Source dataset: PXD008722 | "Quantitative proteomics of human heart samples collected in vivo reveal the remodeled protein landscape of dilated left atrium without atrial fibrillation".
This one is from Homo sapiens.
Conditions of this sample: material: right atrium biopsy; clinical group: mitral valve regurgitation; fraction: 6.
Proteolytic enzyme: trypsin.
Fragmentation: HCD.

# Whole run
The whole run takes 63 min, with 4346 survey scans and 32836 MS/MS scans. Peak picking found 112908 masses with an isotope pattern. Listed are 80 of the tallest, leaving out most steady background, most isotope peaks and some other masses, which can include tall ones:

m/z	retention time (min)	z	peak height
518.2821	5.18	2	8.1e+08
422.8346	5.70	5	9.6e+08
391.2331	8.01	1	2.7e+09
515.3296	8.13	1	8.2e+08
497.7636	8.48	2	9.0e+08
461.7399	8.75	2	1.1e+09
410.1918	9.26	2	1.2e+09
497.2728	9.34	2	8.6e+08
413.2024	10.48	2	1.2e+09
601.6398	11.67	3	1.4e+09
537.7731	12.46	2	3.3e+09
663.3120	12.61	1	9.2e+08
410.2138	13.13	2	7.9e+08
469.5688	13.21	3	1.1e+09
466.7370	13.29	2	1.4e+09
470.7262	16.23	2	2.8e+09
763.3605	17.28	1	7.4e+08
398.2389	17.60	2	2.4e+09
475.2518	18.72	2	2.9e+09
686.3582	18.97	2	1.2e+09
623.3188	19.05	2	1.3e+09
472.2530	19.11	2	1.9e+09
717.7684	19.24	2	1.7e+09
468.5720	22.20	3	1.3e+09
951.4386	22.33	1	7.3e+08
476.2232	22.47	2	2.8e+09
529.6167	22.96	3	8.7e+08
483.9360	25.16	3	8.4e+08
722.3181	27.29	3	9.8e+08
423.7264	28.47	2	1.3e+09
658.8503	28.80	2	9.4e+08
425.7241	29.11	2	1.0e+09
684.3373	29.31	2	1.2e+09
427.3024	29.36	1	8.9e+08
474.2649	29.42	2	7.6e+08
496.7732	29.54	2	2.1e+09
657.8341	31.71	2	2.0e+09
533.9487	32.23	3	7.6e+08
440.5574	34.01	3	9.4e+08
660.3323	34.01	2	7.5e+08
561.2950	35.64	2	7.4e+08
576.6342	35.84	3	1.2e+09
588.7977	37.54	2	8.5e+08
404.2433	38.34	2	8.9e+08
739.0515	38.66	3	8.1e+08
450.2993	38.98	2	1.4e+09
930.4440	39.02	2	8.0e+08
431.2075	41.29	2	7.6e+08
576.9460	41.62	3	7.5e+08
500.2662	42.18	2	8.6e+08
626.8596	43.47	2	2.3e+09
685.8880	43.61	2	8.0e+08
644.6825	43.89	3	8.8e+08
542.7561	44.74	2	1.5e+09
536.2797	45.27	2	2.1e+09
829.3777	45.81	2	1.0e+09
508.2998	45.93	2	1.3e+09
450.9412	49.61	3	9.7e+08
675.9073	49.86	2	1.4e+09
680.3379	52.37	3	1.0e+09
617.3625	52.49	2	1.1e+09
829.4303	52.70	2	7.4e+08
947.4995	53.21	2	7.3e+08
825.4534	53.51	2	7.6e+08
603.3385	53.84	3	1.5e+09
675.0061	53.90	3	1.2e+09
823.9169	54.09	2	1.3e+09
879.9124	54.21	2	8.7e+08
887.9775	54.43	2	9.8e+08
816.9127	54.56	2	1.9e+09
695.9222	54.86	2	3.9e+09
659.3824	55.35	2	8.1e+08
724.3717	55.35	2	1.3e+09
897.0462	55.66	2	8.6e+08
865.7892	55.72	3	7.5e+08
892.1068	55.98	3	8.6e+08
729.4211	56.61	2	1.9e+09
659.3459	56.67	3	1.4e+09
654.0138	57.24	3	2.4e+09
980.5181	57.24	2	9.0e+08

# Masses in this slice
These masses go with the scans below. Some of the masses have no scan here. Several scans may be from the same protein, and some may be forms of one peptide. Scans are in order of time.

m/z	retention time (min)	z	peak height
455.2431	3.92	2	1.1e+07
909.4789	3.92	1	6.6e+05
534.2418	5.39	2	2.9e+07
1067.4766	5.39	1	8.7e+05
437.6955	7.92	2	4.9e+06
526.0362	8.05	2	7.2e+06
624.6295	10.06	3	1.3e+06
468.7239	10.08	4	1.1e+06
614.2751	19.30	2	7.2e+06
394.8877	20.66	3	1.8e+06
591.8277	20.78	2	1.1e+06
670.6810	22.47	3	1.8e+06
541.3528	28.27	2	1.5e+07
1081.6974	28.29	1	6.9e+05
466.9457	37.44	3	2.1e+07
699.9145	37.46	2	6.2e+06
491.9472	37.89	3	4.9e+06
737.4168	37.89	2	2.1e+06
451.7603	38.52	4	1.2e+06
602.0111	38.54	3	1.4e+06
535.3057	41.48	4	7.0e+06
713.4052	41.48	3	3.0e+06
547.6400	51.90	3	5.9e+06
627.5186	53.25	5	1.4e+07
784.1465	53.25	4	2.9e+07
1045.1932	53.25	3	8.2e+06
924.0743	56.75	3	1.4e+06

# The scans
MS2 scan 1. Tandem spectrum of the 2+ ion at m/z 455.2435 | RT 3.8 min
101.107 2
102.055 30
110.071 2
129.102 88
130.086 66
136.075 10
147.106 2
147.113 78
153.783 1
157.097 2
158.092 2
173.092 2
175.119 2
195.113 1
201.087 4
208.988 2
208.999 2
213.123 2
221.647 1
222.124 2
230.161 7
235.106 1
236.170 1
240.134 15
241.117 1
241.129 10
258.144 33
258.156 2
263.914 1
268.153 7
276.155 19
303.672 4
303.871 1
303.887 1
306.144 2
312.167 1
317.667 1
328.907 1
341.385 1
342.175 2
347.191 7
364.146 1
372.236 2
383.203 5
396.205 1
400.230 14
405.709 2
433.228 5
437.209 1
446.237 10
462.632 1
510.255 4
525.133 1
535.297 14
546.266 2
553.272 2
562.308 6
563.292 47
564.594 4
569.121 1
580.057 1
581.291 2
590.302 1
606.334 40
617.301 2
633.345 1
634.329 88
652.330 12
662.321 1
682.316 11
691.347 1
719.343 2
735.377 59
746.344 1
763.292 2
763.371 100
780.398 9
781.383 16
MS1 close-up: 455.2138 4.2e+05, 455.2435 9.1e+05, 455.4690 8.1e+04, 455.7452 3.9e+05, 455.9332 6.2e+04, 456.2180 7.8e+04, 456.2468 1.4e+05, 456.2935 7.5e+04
Peak annotations:
  101.107 K immonium
  102.055 E immonium
  129.102 y1-H2O
  130.086 y1-NH3
  136.075 Y immonium
  147.113 y1
  173.092 internal AE-CO
  201.087 internal AE
  230.161 a2
  235.106 internal AY
  241.129 b2-NH3
  258.144 y2-H2O
  258.156 b2
  276.155 y2
  306.144 internal AAY
  312.167 b3-NH3
  317.667 b6++
  347.191 y3
  364.146 internal YAE
  372.236 a4
  383.203 b4-NH3
  396.205 y7-NH3++
  400.230 b4
  446.237 parent-H2O++
  510.255 y4
  535.297 a5
  546.266 b5-NH3
  563.292 b5
  581.291 y5
  606.334 a6
  617.301 b6-NH3
  634.329 b6
  652.330 y6
  735.377 a7
  746.344 b7-NH3
  763.371 b7
Candidate peptides:
* TRAAYAEK 99%

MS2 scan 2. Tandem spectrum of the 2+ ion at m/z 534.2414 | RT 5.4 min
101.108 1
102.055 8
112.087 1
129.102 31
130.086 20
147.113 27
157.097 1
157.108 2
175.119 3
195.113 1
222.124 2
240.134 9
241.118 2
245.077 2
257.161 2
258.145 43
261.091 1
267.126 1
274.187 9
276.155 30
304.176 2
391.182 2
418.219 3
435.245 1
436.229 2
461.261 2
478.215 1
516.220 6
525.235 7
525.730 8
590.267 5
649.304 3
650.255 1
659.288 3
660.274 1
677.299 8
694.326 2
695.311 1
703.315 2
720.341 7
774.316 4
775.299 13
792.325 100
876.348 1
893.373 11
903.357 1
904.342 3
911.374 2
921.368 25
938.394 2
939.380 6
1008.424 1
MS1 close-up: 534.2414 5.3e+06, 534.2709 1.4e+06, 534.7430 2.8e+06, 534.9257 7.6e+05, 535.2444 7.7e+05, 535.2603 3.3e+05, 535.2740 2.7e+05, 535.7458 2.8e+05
Peak annotations:
  101.108 K immonium
  102.055 E immonium
  112.087 R-NH3 immonium
  129.102 y1-H2O
  130.086 y1-NH3
  147.113 y1
  245.077 internal DE
  258.145 y2-H2O
  267.126 b4++
  276.155 y2
  304.176 b2
  391.182 y3
  418.219 b3
  478.215 y4
  516.220 b4-NH3
  525.235 parent-H2O++
  525.730 parent-NH3++
  590.267 b5
  649.304 a6
  659.288 b6-H2O
  660.274 b6-NH3
  677.299 b6
  774.316 b7-H2O
  775.299 b7-NH3
  792.325 b7
  893.373 a8
  903.357 b8-H2O
  904.342 b8-NH3
  911.374 y8
  921.368 b8
Candidate peptides:
* RFNDGSDEK 99%

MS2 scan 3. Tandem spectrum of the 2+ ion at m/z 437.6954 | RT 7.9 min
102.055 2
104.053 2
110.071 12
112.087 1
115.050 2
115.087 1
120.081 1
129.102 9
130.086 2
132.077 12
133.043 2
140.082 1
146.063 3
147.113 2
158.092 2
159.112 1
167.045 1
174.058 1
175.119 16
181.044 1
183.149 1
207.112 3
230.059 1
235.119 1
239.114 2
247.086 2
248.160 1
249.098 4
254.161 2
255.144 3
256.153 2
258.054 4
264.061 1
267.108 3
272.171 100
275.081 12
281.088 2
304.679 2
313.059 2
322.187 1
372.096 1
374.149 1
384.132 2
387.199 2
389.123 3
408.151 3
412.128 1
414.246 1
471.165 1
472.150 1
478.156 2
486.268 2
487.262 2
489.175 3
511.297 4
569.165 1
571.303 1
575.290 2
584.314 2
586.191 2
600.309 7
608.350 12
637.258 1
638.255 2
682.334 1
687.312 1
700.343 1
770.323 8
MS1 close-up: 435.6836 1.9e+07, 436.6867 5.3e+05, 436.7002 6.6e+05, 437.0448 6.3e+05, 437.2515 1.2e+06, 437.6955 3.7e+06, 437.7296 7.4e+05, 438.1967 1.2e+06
Peak annotations:
  112.087 R-NH3 immonium
  133.043 C(cam) immonium
  158.092 y1-NH3
  175.119 y1
  247.086 a2
  254.161 y2-H2O
  255.144 y2-NH3
  258.054 b2-NH3
  272.171 y2
  275.081 b2
  372.096 b3-NH3
  374.149 internal C[+57.0215]NV
  387.199 y3
  389.123 b3
  471.165 b4-NH3
  486.268 y4
  489.175 internal C[+57.0215]NVD
  586.191 b5-NH3
  600.309 y5
Candidate peptides:
* NC[+57.0215]NVDPR 99%

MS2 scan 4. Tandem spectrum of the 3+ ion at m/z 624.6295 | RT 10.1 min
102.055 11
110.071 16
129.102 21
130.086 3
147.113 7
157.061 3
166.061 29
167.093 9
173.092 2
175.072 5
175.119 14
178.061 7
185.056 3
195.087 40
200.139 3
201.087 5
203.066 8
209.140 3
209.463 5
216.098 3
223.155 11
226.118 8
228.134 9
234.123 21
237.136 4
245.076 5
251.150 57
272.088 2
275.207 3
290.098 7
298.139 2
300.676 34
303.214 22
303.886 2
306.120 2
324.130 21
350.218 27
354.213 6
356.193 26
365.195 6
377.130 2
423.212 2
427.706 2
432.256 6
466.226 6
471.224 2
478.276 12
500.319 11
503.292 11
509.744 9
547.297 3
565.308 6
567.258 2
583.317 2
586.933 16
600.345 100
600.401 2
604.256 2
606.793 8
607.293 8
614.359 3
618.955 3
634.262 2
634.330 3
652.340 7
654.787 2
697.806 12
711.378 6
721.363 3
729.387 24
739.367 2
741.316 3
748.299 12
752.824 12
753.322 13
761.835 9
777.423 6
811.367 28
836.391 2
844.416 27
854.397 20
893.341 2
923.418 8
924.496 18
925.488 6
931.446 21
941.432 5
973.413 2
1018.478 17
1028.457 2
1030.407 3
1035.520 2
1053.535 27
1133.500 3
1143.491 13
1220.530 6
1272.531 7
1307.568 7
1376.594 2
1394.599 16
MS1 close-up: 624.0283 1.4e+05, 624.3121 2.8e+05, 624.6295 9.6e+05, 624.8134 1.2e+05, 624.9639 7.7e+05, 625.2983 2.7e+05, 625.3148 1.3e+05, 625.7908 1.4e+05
Peak annotations:
  102.055 E immonium
  110.071 H immonium
  157.061 internal SS-H2O
  173.092 internal AE-CO
  175.072 internal SS
  175.119 y1
  185.056 internal SD-H2O
  200.139 internal VQ-CO
  201.087 internal AE
  203.066 internal SD
  209.140 internal HV-CO
  216.098 internal QS
  223.155 a2
  228.134 internal VQ
  237.136 internal HV
  245.076 internal DE
  251.150 b2
  272.088 internal SSD-H2O
  290.098 internal SSD
  298.139 internal EPA
  300.676 y5++
  303.214 y2
  350.218 b3
  356.193 y6-H2O++
  365.195 y6++
  377.130 internal SSSD
  427.706 b8++
  432.256 y3
  466.226 y8++
  471.224 b9++
  478.276 b4
  503.292 y4
  509.744 y9++
  547.297 b5-H2O
  565.308 b5
  567.258 y10++
  583.317 y5-NH3
  586.933 y16+++
  600.345 y5
  618.955 parent-NH3+++
  634.330 b6-H2O
  652.340 b6
  697.806 y13++
  711.378 y6-H2O
  721.363 b7-H2O
  729.387 y6
  739.367 b7
  752.824 y14-H2O++
  753.322 y14-NH3++
  761.835 y14++
  811.367 y15++
  836.391 b8-H2O
  844.416 y7
  854.397 b8
  923.418 b9-H2O
  931.446 y8
  941.432 b9
  1018.478 y9
  1028.457 b10
  1133.500 y10
  1143.491 b11
  1220.530 y11
  1272.531 b12
  1307.568 y12
  1376.594 y13-H2O
  1394.599 y13
Candidate peptides:
* IHVQSSSDSSDEPAEKR 99%

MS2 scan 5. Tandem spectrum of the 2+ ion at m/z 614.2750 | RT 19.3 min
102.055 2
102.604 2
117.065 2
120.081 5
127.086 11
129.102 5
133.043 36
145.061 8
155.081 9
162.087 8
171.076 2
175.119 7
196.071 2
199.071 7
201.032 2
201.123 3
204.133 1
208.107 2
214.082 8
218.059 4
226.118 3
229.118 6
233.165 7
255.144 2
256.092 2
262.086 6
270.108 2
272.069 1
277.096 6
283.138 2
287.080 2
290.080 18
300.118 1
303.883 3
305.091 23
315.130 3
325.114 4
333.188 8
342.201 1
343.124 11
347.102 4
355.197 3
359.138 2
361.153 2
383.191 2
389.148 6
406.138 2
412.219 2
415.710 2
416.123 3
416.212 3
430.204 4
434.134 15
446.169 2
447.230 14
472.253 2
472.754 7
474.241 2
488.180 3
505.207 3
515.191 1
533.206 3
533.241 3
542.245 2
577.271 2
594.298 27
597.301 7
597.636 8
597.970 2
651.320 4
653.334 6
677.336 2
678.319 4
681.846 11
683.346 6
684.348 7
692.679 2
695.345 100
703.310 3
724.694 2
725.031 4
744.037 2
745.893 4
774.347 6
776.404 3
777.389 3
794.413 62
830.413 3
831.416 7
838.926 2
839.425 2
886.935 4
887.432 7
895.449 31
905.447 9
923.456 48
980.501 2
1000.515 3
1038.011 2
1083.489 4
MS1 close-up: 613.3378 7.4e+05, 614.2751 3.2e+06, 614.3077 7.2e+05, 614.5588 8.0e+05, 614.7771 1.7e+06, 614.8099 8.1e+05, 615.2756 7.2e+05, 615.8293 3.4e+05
Peak annotations:
  102.055 E immonium
  117.065 a2
  120.081 F immonium
  133.043 C(cam) immonium
  145.061 b2
  175.119 y1
  201.123 internal VT
  218.059 internal GC[+57.0215]
  229.118 internal EV
  262.086 internal C[+57.0215]E-CO
  272.069 internal C[+57.0215]E-H2O
  277.096 a3
  287.080 b3-H2O
  290.080 internal C[+57.0215]E
  305.091 b3
  333.188 y3
  347.102 internal GC[+57.0215]E
  389.148 internal C[+57.0215]EV
  406.138 a4
  416.123 b4-H2O
  430.204 y4-NH3
  434.134 b4
  446.169 internal GC[+57.0215]EV
  447.230 y4
  505.207 a5
  515.191 b5-H2O
  533.206 b5
  533.241 y9-H2O++
  542.245 y9++
  577.271 y5-NH3
  594.298 y5
  677.336 y6-H2O
  678.319 y6-NH3
  695.345 y6
  776.404 y7-H2O
  777.389 y7-NH3
  794.413 y7
  905.447 y8-H2O
  923.456 y8
  1083.489 y9
Candidate peptides:
* SGC[+57.0215]EVTFNGTR 99%

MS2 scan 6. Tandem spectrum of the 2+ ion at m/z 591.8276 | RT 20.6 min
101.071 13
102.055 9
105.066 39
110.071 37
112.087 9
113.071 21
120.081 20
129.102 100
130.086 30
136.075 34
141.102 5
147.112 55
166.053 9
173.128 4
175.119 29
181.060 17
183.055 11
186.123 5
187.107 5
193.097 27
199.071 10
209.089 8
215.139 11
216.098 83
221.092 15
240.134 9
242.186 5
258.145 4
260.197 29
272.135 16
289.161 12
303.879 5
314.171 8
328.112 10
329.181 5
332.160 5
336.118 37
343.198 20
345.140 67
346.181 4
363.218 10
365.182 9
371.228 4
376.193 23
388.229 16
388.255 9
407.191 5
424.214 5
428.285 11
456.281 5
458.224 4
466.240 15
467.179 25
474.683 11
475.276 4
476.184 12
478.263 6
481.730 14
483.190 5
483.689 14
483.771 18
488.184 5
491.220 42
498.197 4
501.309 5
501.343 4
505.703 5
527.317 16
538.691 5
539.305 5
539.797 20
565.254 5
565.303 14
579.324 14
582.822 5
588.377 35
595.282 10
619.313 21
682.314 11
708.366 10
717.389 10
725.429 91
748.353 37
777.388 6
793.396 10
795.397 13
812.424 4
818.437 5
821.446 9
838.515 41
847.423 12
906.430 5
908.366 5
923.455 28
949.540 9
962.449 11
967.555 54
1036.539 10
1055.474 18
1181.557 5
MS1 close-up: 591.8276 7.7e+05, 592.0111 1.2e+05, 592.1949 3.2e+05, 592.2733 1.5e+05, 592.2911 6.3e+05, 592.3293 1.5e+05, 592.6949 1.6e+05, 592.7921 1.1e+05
Peak annotations:
  101.071 Q immonium
  102.055 E immonium
  110.071 H immonium
  129.102 y1-H2O
  130.086 y1-NH3
  147.112 y1
  199.071 b2-NH3
  216.098 b2
  242.186 y2-H2O
  260.197 y2
  328.112 b3-NH3
  329.181 internal SLQ
  345.140 b3
  363.218 y6++
  371.228 y3-NH3
  388.255 y3
  458.224 b4
  466.240 internal HSLQ
  475.276 y8-H2O++
  501.343 y4
  539.305 y9-H2O++
  539.797 y9-NH3++
  582.822 parent-H2O++
  595.282 b5
  682.314 b6
  725.429 y6
  777.388 b7-H2O
  795.397 b7
  838.515 y7
  906.430 b8-NH3
  923.455 b8
  949.540 y8-H2O
  967.555 y8
  1036.539 b9
Candidate peptides:
* SQEIHSLQLK 99%

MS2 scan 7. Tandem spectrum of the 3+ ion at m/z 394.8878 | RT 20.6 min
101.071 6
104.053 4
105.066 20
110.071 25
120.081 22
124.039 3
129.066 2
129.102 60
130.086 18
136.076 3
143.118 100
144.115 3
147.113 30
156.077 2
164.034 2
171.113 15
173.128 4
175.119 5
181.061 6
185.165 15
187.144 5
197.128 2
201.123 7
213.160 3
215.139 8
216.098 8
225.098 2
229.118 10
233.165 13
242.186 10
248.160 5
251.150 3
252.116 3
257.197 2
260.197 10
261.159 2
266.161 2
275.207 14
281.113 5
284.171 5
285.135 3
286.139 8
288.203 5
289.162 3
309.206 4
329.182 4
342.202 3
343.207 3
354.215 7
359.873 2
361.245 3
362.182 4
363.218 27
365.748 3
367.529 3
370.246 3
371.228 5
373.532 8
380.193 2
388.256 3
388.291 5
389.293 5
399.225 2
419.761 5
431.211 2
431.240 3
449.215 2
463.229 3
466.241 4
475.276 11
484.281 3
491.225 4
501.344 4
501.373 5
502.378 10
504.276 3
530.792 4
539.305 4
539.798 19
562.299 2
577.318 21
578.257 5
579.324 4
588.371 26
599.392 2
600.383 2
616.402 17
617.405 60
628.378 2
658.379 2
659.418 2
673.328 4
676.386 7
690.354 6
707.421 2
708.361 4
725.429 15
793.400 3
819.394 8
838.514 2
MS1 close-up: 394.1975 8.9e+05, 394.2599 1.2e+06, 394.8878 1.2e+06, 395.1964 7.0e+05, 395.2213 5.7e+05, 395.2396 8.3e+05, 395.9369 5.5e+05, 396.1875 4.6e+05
The same neutral mass as scan 6, in a different charge state and at about the same time. Recurring here: scan 6's b2, y1, y2, y3, y4, y6, y6++ and y7.
Peak annotations:
  101.071 Q immonium
  110.071 H immonium
  129.102 y1-H2O
  130.086 y1-NH3
  147.113 y1
  216.098 b2
  242.186 y2-H2O
  260.197 y2
  329.182 internal SLQ
  354.215 y6-H2O++
  362.182 internal EIH-H2O
  363.218 y6++
  370.246 y3-H2O
  371.228 y3-NH3
  380.193 internal EIH
  388.256 y3
  419.761 y7++
  466.241 internal HSLQ
  475.276 y8-H2O++
  484.281 y8++
  501.344 y4
  539.305 y9-H2O++
  539.798 y9-NH3++
  578.257 b5-NH3
  588.371 y5
  707.421 y6-H2O
  725.429 y6
  838.514 y7
Candidate peptides:
* SQEIHSLQLK 99%

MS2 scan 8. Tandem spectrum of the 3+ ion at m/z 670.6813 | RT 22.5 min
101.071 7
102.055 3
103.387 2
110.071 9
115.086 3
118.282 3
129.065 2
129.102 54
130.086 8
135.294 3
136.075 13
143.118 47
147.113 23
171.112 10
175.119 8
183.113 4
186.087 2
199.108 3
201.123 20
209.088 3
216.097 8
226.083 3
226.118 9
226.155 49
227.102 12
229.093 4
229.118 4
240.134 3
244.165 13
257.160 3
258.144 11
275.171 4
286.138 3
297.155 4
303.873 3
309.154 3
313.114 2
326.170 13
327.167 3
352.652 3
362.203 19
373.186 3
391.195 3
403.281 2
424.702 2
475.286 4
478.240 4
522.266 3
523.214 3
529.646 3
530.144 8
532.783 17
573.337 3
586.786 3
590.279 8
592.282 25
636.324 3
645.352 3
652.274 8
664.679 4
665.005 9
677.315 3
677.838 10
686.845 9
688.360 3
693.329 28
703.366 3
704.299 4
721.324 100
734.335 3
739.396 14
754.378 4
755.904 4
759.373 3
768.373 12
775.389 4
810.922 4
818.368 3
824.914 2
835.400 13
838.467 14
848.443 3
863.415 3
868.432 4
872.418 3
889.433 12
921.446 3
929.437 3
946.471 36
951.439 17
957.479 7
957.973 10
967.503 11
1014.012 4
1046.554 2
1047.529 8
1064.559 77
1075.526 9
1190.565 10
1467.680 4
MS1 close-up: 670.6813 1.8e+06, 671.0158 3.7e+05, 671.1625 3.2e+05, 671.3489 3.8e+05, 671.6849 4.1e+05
Peak annotations:
  101.071 Q immonium
  102.055 E immonium
  129.102 y1-H2O
  130.086 y1-NH3
  136.075 Y immonium
  147.113 y1
  183.113 internal VT-H2O
  199.108 internal EP-CO
  201.123 internal VT
  216.097 internal SQ
  226.155 internal PK
  227.102 internal EP
  229.118 internal EV
  257.160 y2-H2O
  258.144 y2-NH3
  275.171 y2
  326.170 internal PEV
  352.652 b6-NH3++
  362.203 y3
  475.286 y4
  478.240 b4
  522.266 b9++
  532.783 y9++
  586.786 b10++
  590.279 internal PEVTY
  592.282 b5
  636.324 b11++
  645.352 y11++
  664.679 parent-H2O+++
  665.005 parent-NH3+++
  677.838 b12-H2O++
  686.845 b12++
  693.329 a6
  703.366 internal PEVTYI
  704.299 b6-NH3
  721.324 b6
  739.396 y6
  759.373 b13-H2O++
  768.373 b13++
  818.368 b7
  824.914 b14++
  838.467 y7
  868.432 b15++
  929.437 b8-NH3
  946.471 b8
  967.503 y8
  1046.554 y9-H2O
  1047.529 y9-NH3
  1064.559 y9
Candidate peptides:
* RASYNEPKPEVTYISQK 99%

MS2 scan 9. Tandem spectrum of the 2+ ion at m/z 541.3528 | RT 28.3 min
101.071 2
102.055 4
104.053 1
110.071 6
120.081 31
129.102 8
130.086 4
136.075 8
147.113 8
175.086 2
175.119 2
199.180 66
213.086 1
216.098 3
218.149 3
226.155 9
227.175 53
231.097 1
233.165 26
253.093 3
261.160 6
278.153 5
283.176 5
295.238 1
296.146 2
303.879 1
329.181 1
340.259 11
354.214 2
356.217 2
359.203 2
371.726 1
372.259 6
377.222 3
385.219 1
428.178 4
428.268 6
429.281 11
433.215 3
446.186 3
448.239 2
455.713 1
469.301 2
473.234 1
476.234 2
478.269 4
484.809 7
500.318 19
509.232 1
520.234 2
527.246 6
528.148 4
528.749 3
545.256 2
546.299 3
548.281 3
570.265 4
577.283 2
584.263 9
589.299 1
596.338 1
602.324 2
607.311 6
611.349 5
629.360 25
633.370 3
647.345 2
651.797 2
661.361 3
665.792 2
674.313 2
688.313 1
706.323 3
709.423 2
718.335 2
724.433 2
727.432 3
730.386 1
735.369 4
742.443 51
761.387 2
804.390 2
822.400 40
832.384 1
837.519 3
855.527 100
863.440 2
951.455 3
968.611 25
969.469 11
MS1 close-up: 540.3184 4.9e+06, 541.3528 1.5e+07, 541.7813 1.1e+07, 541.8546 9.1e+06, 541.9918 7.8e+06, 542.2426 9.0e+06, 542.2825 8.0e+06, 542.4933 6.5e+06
Peak annotations:
  102.055 E immonium
  129.102 y1-H2O
  130.086 y1-NH3
  147.113 y1
  199.180 a2
  226.155 internal PK
  227.175 b2
  283.176 internal GPK
  340.259 b3
  354.214 internal AGPK
  356.217 internal LLE
  371.726 y7++
  372.259 y3
  428.268 y8++
  429.281 y4
  469.301 internal LLLE
  484.809 y9++
  500.318 y5
  611.349 y6-H2O
  629.360 y6
  724.433 y7-H2O
  742.443 y7
  837.519 y8-H2O
  855.527 y8
  968.611 y9
Candidate peptides:
* ILLLEAGPKK 99%
Looks chimeric with: HDC[+57.0215]DLLREQYEEETEAK (4+), giving y2 218.149, b2 253.093, y4 448.239, b4 528.148, y5 577.283, y6 706.323

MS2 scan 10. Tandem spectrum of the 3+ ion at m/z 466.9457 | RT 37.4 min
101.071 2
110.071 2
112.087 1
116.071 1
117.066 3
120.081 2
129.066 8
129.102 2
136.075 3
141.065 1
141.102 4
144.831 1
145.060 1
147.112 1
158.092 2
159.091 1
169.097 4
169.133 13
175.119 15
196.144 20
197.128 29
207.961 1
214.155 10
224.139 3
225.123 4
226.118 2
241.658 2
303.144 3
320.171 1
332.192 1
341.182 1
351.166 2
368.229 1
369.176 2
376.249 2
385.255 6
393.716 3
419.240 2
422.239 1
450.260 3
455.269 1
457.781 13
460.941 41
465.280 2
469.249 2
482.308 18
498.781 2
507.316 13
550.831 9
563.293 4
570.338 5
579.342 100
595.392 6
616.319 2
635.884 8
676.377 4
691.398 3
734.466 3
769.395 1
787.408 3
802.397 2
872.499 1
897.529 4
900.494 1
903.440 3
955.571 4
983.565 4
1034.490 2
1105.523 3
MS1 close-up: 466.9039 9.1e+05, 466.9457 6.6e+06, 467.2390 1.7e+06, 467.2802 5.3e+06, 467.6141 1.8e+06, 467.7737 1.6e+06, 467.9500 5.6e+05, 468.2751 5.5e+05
Peak annotations:
  101.071 a1
  112.087 R-NH3 immonium
  117.066 internal GS-CO
  136.075 Y immonium
  145.060 internal GS
  158.092 y1-NH3
  175.119 y1
  214.155 a2
  224.139 b2-H2O
  225.123 b2-NH3
  241.658 y4++
  320.171 internal YR
  368.229 y3-NH3
  369.176 b4-NH3
  376.249 y6++
  385.255 y3
  393.716 b7-H2O++
  419.240 internal VYR
  450.260 b8-H2O++
  457.781 y7++
  460.941 parent-H2O+++
  465.280 y4-NH3
  482.308 y4
  498.781 b9-H2O++
  507.316 y8++
  550.831 y9++
  570.338 y10-H2O++
  579.342 y10++
  595.392 y5
  635.884 y11++
  734.466 y6-NH3
  787.408 b7-NH3
  897.529 y7-NH3
  900.494 b8-NH3
Candidate peptides:
* QIGSVYRLPPLR 99%

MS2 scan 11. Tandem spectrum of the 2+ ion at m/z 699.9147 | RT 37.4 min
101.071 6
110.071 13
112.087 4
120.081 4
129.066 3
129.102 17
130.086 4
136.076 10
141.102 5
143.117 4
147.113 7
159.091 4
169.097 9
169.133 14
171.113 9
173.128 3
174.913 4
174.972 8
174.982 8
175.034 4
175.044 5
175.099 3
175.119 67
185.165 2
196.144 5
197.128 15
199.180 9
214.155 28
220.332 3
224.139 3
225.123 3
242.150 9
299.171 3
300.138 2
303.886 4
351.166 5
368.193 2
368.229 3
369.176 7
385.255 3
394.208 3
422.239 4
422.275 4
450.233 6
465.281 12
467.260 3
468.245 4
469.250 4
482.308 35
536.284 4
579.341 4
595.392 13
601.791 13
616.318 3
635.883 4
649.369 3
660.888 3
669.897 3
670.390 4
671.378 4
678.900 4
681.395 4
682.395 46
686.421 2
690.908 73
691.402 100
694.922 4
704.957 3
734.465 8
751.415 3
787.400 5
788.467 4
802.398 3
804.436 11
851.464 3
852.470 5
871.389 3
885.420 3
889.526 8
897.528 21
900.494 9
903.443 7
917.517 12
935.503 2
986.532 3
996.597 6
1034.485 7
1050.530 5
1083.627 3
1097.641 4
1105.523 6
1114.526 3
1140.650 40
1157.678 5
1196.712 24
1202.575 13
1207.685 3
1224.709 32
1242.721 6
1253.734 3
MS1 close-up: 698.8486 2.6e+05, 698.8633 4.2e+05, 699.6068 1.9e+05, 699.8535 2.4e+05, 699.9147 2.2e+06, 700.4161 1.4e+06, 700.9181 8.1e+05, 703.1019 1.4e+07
The same neutral mass as scan 10, in a different charge state and at about the same time. The peaks in common include scan 10's y1, y3, y4, y5, y10++ and y11++.
Peak annotations:
  101.071 a1
  112.087 R-NH3 immonium
  136.076 Y immonium
  143.117 internal IG-CO
  171.113 internal IG
  175.119 y1
  214.155 a2
  224.139 b2-H2O
  225.123 b2-NH3
  242.150 b2
  299.171 b3
  368.193 b4-H2O
  368.229 y3-NH3
  369.176 b4-NH3
  385.255 y3
  394.208 b7-NH3++
  465.281 y4-NH3
  467.260 b5-H2O
  468.245 b5-NH3
  482.308 y4
  579.341 y10++
  595.392 y5
  635.883 y11++
  690.908 parent-H2O++
  691.402 parent-NH3++
  734.465 y6-NH3
  804.436 b7
  889.526 a8
  897.528 y7-NH3
  900.494 b8-NH3
  917.517 b8
  996.597 y8-NH3
  1083.627 y9-NH3
  1140.650 y10-NH3
  1157.678 y10
  1196.712 a11
  1207.685 b11-NH3
  1224.709 b11
  1253.734 y11-NH3
Candidate peptides:
* QIGSVYRLPPLR 99%

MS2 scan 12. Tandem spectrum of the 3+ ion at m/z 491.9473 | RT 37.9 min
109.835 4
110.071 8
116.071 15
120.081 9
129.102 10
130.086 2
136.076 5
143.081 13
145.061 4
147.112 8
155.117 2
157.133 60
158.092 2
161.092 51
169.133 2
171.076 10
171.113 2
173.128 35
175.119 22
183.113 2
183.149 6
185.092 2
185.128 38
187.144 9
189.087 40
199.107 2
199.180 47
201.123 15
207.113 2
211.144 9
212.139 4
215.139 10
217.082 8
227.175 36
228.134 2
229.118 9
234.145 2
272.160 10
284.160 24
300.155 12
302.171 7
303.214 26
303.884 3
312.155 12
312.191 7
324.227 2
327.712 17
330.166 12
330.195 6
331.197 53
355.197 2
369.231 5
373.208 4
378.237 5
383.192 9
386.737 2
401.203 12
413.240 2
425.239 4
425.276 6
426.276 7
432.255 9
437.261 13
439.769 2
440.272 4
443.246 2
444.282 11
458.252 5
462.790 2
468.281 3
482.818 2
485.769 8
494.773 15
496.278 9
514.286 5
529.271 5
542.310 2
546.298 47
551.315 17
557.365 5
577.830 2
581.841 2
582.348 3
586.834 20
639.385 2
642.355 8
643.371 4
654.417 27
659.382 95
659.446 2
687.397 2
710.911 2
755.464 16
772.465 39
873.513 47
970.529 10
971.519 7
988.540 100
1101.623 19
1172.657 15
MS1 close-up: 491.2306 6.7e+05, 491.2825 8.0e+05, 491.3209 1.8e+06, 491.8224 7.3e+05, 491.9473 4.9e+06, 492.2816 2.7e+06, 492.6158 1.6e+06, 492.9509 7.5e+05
Peak annotations:
  157.133 internal IA-CO
  158.092 y1-NH3
  161.092 a2
  171.076 b2-H2O
  173.128 internal SI-CO
  175.119 y1
  183.113 internal SI-H2O
  185.128 internal IA
  187.144 internal TI-CO
  189.087 b2
  199.180 internal II-CO
  201.123 internal SI
  215.139 internal TI
  217.082 internal DT
  227.175 internal II
  228.134 internal IN
  229.118 internal ID
  272.160 internal SIA
  284.160 b3-H2O
  300.155 internal AID
  302.171 b3
  303.214 y2
  312.155 internal IDT-H2O
  330.166 internal IDT
  330.195 y5++
  355.197 b4-H2O
  373.208 b4
  386.737 y6++
  401.203 internal AIDT
  413.240 internal IAID
  432.255 y3
  437.261 y7++
  443.246 internal IDTI
  468.281 b5-H2O
  485.769 y8-H2O++
  494.773 y8++
  529.271 y4-NH3
  542.310 y9-H2O++
  546.298 y4
  551.315 y9++
  577.830 y10-H2O++
  586.834 y10++
  642.355 y5-NH3
  643.371 y11++
  659.382 y5
  772.465 y6
  873.513 y7
  970.529 y8-H2O
  971.519 y8-NH3
  988.540 y8
  1101.623 y9
  1172.657 y10
Candidate peptides:
* TSIAIDTIINQ[+0.9840]KR 98%

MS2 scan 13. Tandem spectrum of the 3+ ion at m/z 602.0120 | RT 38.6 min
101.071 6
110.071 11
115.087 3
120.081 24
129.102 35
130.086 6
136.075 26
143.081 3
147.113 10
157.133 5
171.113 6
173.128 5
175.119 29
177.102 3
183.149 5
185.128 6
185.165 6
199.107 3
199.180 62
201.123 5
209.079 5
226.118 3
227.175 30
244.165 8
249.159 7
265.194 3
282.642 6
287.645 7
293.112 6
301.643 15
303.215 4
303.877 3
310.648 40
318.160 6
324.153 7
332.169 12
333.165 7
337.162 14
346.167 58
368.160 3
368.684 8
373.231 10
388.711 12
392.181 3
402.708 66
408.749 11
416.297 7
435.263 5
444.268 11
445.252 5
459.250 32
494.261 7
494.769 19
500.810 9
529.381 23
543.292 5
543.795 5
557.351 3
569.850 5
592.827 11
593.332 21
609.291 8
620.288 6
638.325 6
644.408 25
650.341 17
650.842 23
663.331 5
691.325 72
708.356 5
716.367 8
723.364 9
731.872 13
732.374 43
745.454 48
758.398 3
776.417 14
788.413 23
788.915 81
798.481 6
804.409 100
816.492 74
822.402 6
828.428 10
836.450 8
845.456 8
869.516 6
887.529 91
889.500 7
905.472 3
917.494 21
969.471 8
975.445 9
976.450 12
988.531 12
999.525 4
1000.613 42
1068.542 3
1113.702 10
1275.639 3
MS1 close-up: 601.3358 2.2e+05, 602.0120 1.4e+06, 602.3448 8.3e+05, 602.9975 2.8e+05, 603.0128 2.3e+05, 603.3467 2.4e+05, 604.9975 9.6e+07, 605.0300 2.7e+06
Peak annotations:
  101.071 Q immonium
  110.071 H immonium
  115.087 internal AA-CO
  143.081 internal AA
  157.133 internal AL-CO
  175.119 y1
  185.128 internal AL
  199.180 internal LL-CO
  227.175 internal LL
  265.194 y4++
  301.643 b5-H2O++
  303.215 y2
  310.648 b5++
  337.162 b6-H2O++
  346.167 b6++
  373.231 y6++
  402.708 b7++
  408.749 y7++
  416.297 y3
  435.263 y8-H2O++
  444.268 y8++
  459.250 b8++
  494.769 b9++
  500.810 y9++
  529.381 y4
  557.351 y10++
  620.288 b5
  638.325 b12++
  644.408 y5
  663.331 a6
  691.325 b6
  745.454 y6
  776.417 a7
  798.481 y7-H2O
  804.409 b7
  816.492 y7
  869.516 y8-H2O
  887.529 y8
  889.500 a8
  917.494 b8
  988.531 b9
  1000.613 y9
  1113.702 y10
  1275.639 b12
Candidate peptides:
* [-17.0265]-QRHNTALLAATDLLKR 99%

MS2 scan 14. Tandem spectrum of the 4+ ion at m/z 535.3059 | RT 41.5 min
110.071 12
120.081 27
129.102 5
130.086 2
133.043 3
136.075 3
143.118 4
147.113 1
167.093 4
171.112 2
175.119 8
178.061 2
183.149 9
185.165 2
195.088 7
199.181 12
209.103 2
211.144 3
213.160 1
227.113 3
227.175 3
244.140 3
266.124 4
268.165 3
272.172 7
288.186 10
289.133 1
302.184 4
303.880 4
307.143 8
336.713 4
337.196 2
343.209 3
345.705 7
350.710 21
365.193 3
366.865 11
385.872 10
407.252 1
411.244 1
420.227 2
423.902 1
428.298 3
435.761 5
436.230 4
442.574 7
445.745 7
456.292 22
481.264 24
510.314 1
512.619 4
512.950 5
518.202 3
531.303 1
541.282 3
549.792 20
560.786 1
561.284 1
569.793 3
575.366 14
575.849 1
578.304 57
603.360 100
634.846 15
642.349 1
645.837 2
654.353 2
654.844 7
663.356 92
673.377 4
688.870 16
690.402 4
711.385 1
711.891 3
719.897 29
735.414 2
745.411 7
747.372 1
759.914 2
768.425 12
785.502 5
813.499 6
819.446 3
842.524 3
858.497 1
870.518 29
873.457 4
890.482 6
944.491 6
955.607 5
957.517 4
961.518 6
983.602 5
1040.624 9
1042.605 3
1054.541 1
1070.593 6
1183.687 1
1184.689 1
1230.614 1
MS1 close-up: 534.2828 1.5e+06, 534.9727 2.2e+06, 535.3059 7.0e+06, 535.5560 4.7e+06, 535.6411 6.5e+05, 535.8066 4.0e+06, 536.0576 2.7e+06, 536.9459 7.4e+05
Peak annotations:
  110.071 H immonium
  120.081 F immonium
  136.075 Y immonium
  143.118 internal LG-CO
  167.093 internal GH-CO
  171.112 internal LG
  175.119 y1
  183.149 internal PL-CO
  185.165 internal VL-CO
  195.088 internal GH
  209.103 internal HA
  211.144 internal PL
  213.160 internal VL
  227.113 b2-NH3
  244.140 b2
  266.124 internal GHA
  268.165 internal PLG
  272.172 y2
  302.184 b5++
  337.196 y5-NH3++
  343.209 b3
  345.705 y5++
  350.710 b6++
  365.193 internal GLGH
  366.865 y9+++
  385.872 y10+++
  407.252 b7++
  411.244 y3-NH3
  428.298 a4
  435.761 b8++
  442.574 y12+++
  445.745 y7++
  456.292 b4
  481.264 y8++
  510.314 y4-NH3
  512.619 y14+++
  512.950 y14+++ 13C
  541.282 y9-NH3++
  549.792 y9++
  569.793 y10-NH3++
  575.366 a5
  578.304 y10++
  603.360 b5
  634.846 y11++
  654.353 y12-H2O++
  654.844 y12-NH3++
  663.356 y12++
  673.377 y5-NH3
  690.402 y5
  711.385 y13-NH3++
  719.897 y13++
  759.914 y14-NH3++
  768.425 y14++
  785.502 a7
  813.499 b7
  819.446 y6
  842.524 a8
  870.518 b8
  873.457 y7-NH3
  890.482 y7
  944.491 y8-NH3
  955.607 a9
  961.518 y8
  983.602 b9
  1040.624 b10
Candidate peptides:
* SRVLFPLGLGHAAEYVRPR 99%

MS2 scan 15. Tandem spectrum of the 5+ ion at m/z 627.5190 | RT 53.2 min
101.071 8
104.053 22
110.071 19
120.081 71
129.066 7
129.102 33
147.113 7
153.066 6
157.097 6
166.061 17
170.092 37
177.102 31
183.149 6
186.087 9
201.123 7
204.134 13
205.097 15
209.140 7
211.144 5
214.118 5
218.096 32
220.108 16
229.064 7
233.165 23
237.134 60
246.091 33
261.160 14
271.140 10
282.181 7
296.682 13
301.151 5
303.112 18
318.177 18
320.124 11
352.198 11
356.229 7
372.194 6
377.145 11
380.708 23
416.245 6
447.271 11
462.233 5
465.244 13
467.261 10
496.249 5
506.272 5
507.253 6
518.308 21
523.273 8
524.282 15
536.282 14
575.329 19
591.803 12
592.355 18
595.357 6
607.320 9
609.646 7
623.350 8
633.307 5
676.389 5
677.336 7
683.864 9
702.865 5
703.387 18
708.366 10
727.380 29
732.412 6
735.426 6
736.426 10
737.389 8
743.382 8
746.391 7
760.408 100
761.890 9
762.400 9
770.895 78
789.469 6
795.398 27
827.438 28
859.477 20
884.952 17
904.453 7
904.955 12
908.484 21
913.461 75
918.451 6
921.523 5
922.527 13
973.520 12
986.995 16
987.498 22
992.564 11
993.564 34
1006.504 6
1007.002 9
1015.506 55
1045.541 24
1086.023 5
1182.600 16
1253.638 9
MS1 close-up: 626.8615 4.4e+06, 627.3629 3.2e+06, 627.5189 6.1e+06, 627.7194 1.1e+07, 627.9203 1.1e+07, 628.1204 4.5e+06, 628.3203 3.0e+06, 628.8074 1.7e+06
Peak annotations:
  101.071 Q immonium
  104.053 M immonium
  110.071 H immonium
  120.081 F immonium
  129.066 internal AG
  129.102 y1-H2O
  147.113 y1
  157.097 internal GV
  177.102 internal GF-CO
  183.149 internal PL-CO
  186.087 internal GQ
  201.123 internal IS
  204.134 y2
  205.097 internal GF
  209.140 a2
  211.144 internal PL
  214.118 internal VN
  218.096 internal NM-CO
  237.134 b2
  246.091 internal NM
  271.140 internal GVN
  282.181 internal PLA
  301.151 y3-NH3
  303.112 internal NMG
  318.177 y3
  320.124 internal FGD
  352.198 b7++
  372.194 b8-NH3++
  377.145 internal GFGD
  380.708 b8++
  447.271 b4
  465.244 y4
  467.261 internal PLAGQ
  518.308 b5
  523.273 y10++
  524.282 internal PLAGQG
  536.282 y5
  575.329 b6
  591.803 y11++
  607.320 y6
  677.336 y20+++
  683.864 y13++
  703.387 b7
  708.366 y7
  727.380 y14++
  732.412 a8
  743.382 b8-NH3
  760.408 b8
  761.890 y15-H2O++
  770.895 y15++
  795.398 y8
  827.438 y16++
  859.477 b9
  884.952 y17++
  904.453 y18-H2O++
  904.955 y18-NH3++
  908.484 y9
  913.461 y18++
  973.520 b10
  986.995 y19++
  987.498 y19++ 13C
  1006.504 y20-H2O++
  1007.002 y20-NH3++
  1015.506 y20++
  1045.541 y10
  1182.600 y11
  1253.638 y12
Candidate peptides:
* VHPLAGQGVNMGFGDISSLAHHLSTAAFNGK 99%

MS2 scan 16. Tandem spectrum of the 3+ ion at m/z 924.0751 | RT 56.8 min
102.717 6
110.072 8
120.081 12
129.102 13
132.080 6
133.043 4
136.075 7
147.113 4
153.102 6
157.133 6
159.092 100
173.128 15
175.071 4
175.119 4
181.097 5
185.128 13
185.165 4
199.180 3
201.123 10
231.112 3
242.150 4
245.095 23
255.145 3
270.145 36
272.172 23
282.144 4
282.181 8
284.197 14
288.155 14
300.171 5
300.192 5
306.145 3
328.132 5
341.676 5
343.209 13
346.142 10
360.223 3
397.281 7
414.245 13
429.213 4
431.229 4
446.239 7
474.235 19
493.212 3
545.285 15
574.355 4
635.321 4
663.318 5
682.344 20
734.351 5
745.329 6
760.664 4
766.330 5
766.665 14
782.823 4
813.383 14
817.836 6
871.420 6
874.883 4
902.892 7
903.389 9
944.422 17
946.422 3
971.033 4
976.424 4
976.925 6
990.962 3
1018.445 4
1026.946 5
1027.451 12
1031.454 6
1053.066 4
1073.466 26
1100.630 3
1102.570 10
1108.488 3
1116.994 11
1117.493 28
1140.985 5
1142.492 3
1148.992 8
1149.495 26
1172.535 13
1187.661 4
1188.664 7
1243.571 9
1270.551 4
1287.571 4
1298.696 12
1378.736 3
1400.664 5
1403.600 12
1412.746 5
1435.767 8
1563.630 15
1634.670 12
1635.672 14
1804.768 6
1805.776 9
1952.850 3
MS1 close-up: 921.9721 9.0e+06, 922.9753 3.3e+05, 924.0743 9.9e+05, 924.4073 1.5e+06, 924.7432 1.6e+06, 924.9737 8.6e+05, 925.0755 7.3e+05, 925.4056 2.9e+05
Peak annotations:
  110.072 H immonium
  120.081 F immonium
  133.043 C(cam) immonium
  157.133 internal LA-CO
  159.092 W immonium
  173.128 internal SL-CO
  175.071 b2
  175.119 y1
  185.128 internal LA
  201.123 internal SL
  242.150 internal GLA
  245.095 internal PM[+15.9949]
  255.145 y2-NH3
  270.145 b3-H2O
  272.172 y2
  288.155 b3
  300.171 internal LW
  306.145 internal TFG
  328.132 internal PM[+15.9949]T-H2O
  341.676 y6++
  343.209 y3
  346.142 internal PM[+15.9949]T
  414.245 y4
  446.239 a4
  474.235 b4
  493.212 internal PM[+15.9949]TF
  545.285 y5
  663.318 internal PM[+15.9949]TFGL
  682.344 y6
  813.383 y7
  817.836 y14++
  902.892 y16++
  903.389 y16++ 13C
  944.422 y8
  976.424 y17++
  976.925 y17++ 13C
  1026.946 y18++
  1027.451 y18++ 13C
  1073.466 y9
  1116.994 y20-CH4SO++
  1117.493 y20-CH4SO++ 13C
  1148.992 y20++
  1172.535 y10
  1243.571 y11
  1403.600 y12
  1563.630 y13
  1634.670 y14
  1635.672 y14 13C
  1804.768 y16
  1805.776 y16 13C
Candidate peptides:
* SSLWPM[+15.9949]TFGLAC[+57.0215]C[+57.0215]AVEMMHMAAPR 99%

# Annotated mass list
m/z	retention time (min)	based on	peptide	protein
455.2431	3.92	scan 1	TRAAYAEK	PGP
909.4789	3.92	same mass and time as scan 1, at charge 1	TRAAYAEK	PGP
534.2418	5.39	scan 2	RFNDGSDEK	ATP5F1A
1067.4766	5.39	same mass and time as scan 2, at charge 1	RFNDGSDEK	ATP5F1A
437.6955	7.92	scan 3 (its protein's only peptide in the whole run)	NC[+57.0215]NVDPR	CDC37L1 (rests on one peptide)
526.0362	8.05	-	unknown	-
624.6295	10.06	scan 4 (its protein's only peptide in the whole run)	IHVQSSSDSSDEPAEKR	ARB2A (rests on one peptide)
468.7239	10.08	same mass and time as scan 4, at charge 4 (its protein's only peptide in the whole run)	IHVQSSSDSSDEPAEKR	ARB2A (rests on one peptide)
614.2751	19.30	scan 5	SGC[+57.0215]EVTFNGTR	TMEM143
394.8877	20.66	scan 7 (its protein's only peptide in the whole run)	SQEIHSLQLK	TRAPPC8 (rests on one peptide)
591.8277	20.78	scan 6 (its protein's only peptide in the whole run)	SQEIHSLQLK	TRAPPC8 (rests on one peptide)
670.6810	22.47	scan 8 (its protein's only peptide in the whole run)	RASYNEPKPEVTYISQK	TEX2 (rests on one peptide)
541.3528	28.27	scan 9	ILLLEAGPKK	COQ6
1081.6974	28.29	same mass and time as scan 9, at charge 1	ILLLEAGPKK	COQ6
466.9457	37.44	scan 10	QIGSVYRLPPLR	HRG
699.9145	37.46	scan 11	QIGSVYRLPPLR	HRG
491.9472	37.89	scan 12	TSIAIDTIINQ[+0.9840]KR	ATP5F1A
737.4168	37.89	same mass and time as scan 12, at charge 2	TSIAIDTIINQ[+0.9840]KR	ATP5F1A
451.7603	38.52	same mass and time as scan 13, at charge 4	[-17.0265]-QRHNTALLAATDLLKR	COQ6
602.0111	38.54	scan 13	[-17.0265]-QRHNTALLAATDLLKR	COQ6
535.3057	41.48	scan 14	SRVLFPLGLGHAAEYVRPR	COQ6
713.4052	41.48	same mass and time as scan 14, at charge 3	SRVLFPLGLGHAAEYVRPR	COQ6
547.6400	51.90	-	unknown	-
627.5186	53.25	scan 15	VHPLAGQGVNMGFGDISSLAHHLSTAAFNGK	COQ6
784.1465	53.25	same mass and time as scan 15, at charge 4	VHPLAGQGVNMGFGDISSLAHHLSTAAFNGK	COQ6
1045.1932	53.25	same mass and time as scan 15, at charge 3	VHPLAGQGVNMGFGDISSLAHHLSTAAFNGK	COQ6
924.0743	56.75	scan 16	SSLWPM[+15.9949]TFGLAC[+57.0215]C[+57.0215]AVEMMHMAAPR	NDUFS7

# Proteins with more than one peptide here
- Scans 2 and 12: 2 peptides of ATP synthase F(1) complex subunit alpha, mitochondrial (ATP5F1A, P25705). These scans cover residues 219-239 of its 553 residues.
- Scans 9, 13, 14 and 15: 4 peptides of Ubiquinone biosynthesis monooxygenase COQ6, mitochondrial (COQ6, Q9Y2Z9). These scans cover residues 65-74, 342-360, 371-401 and 417-432 of its 468 residues.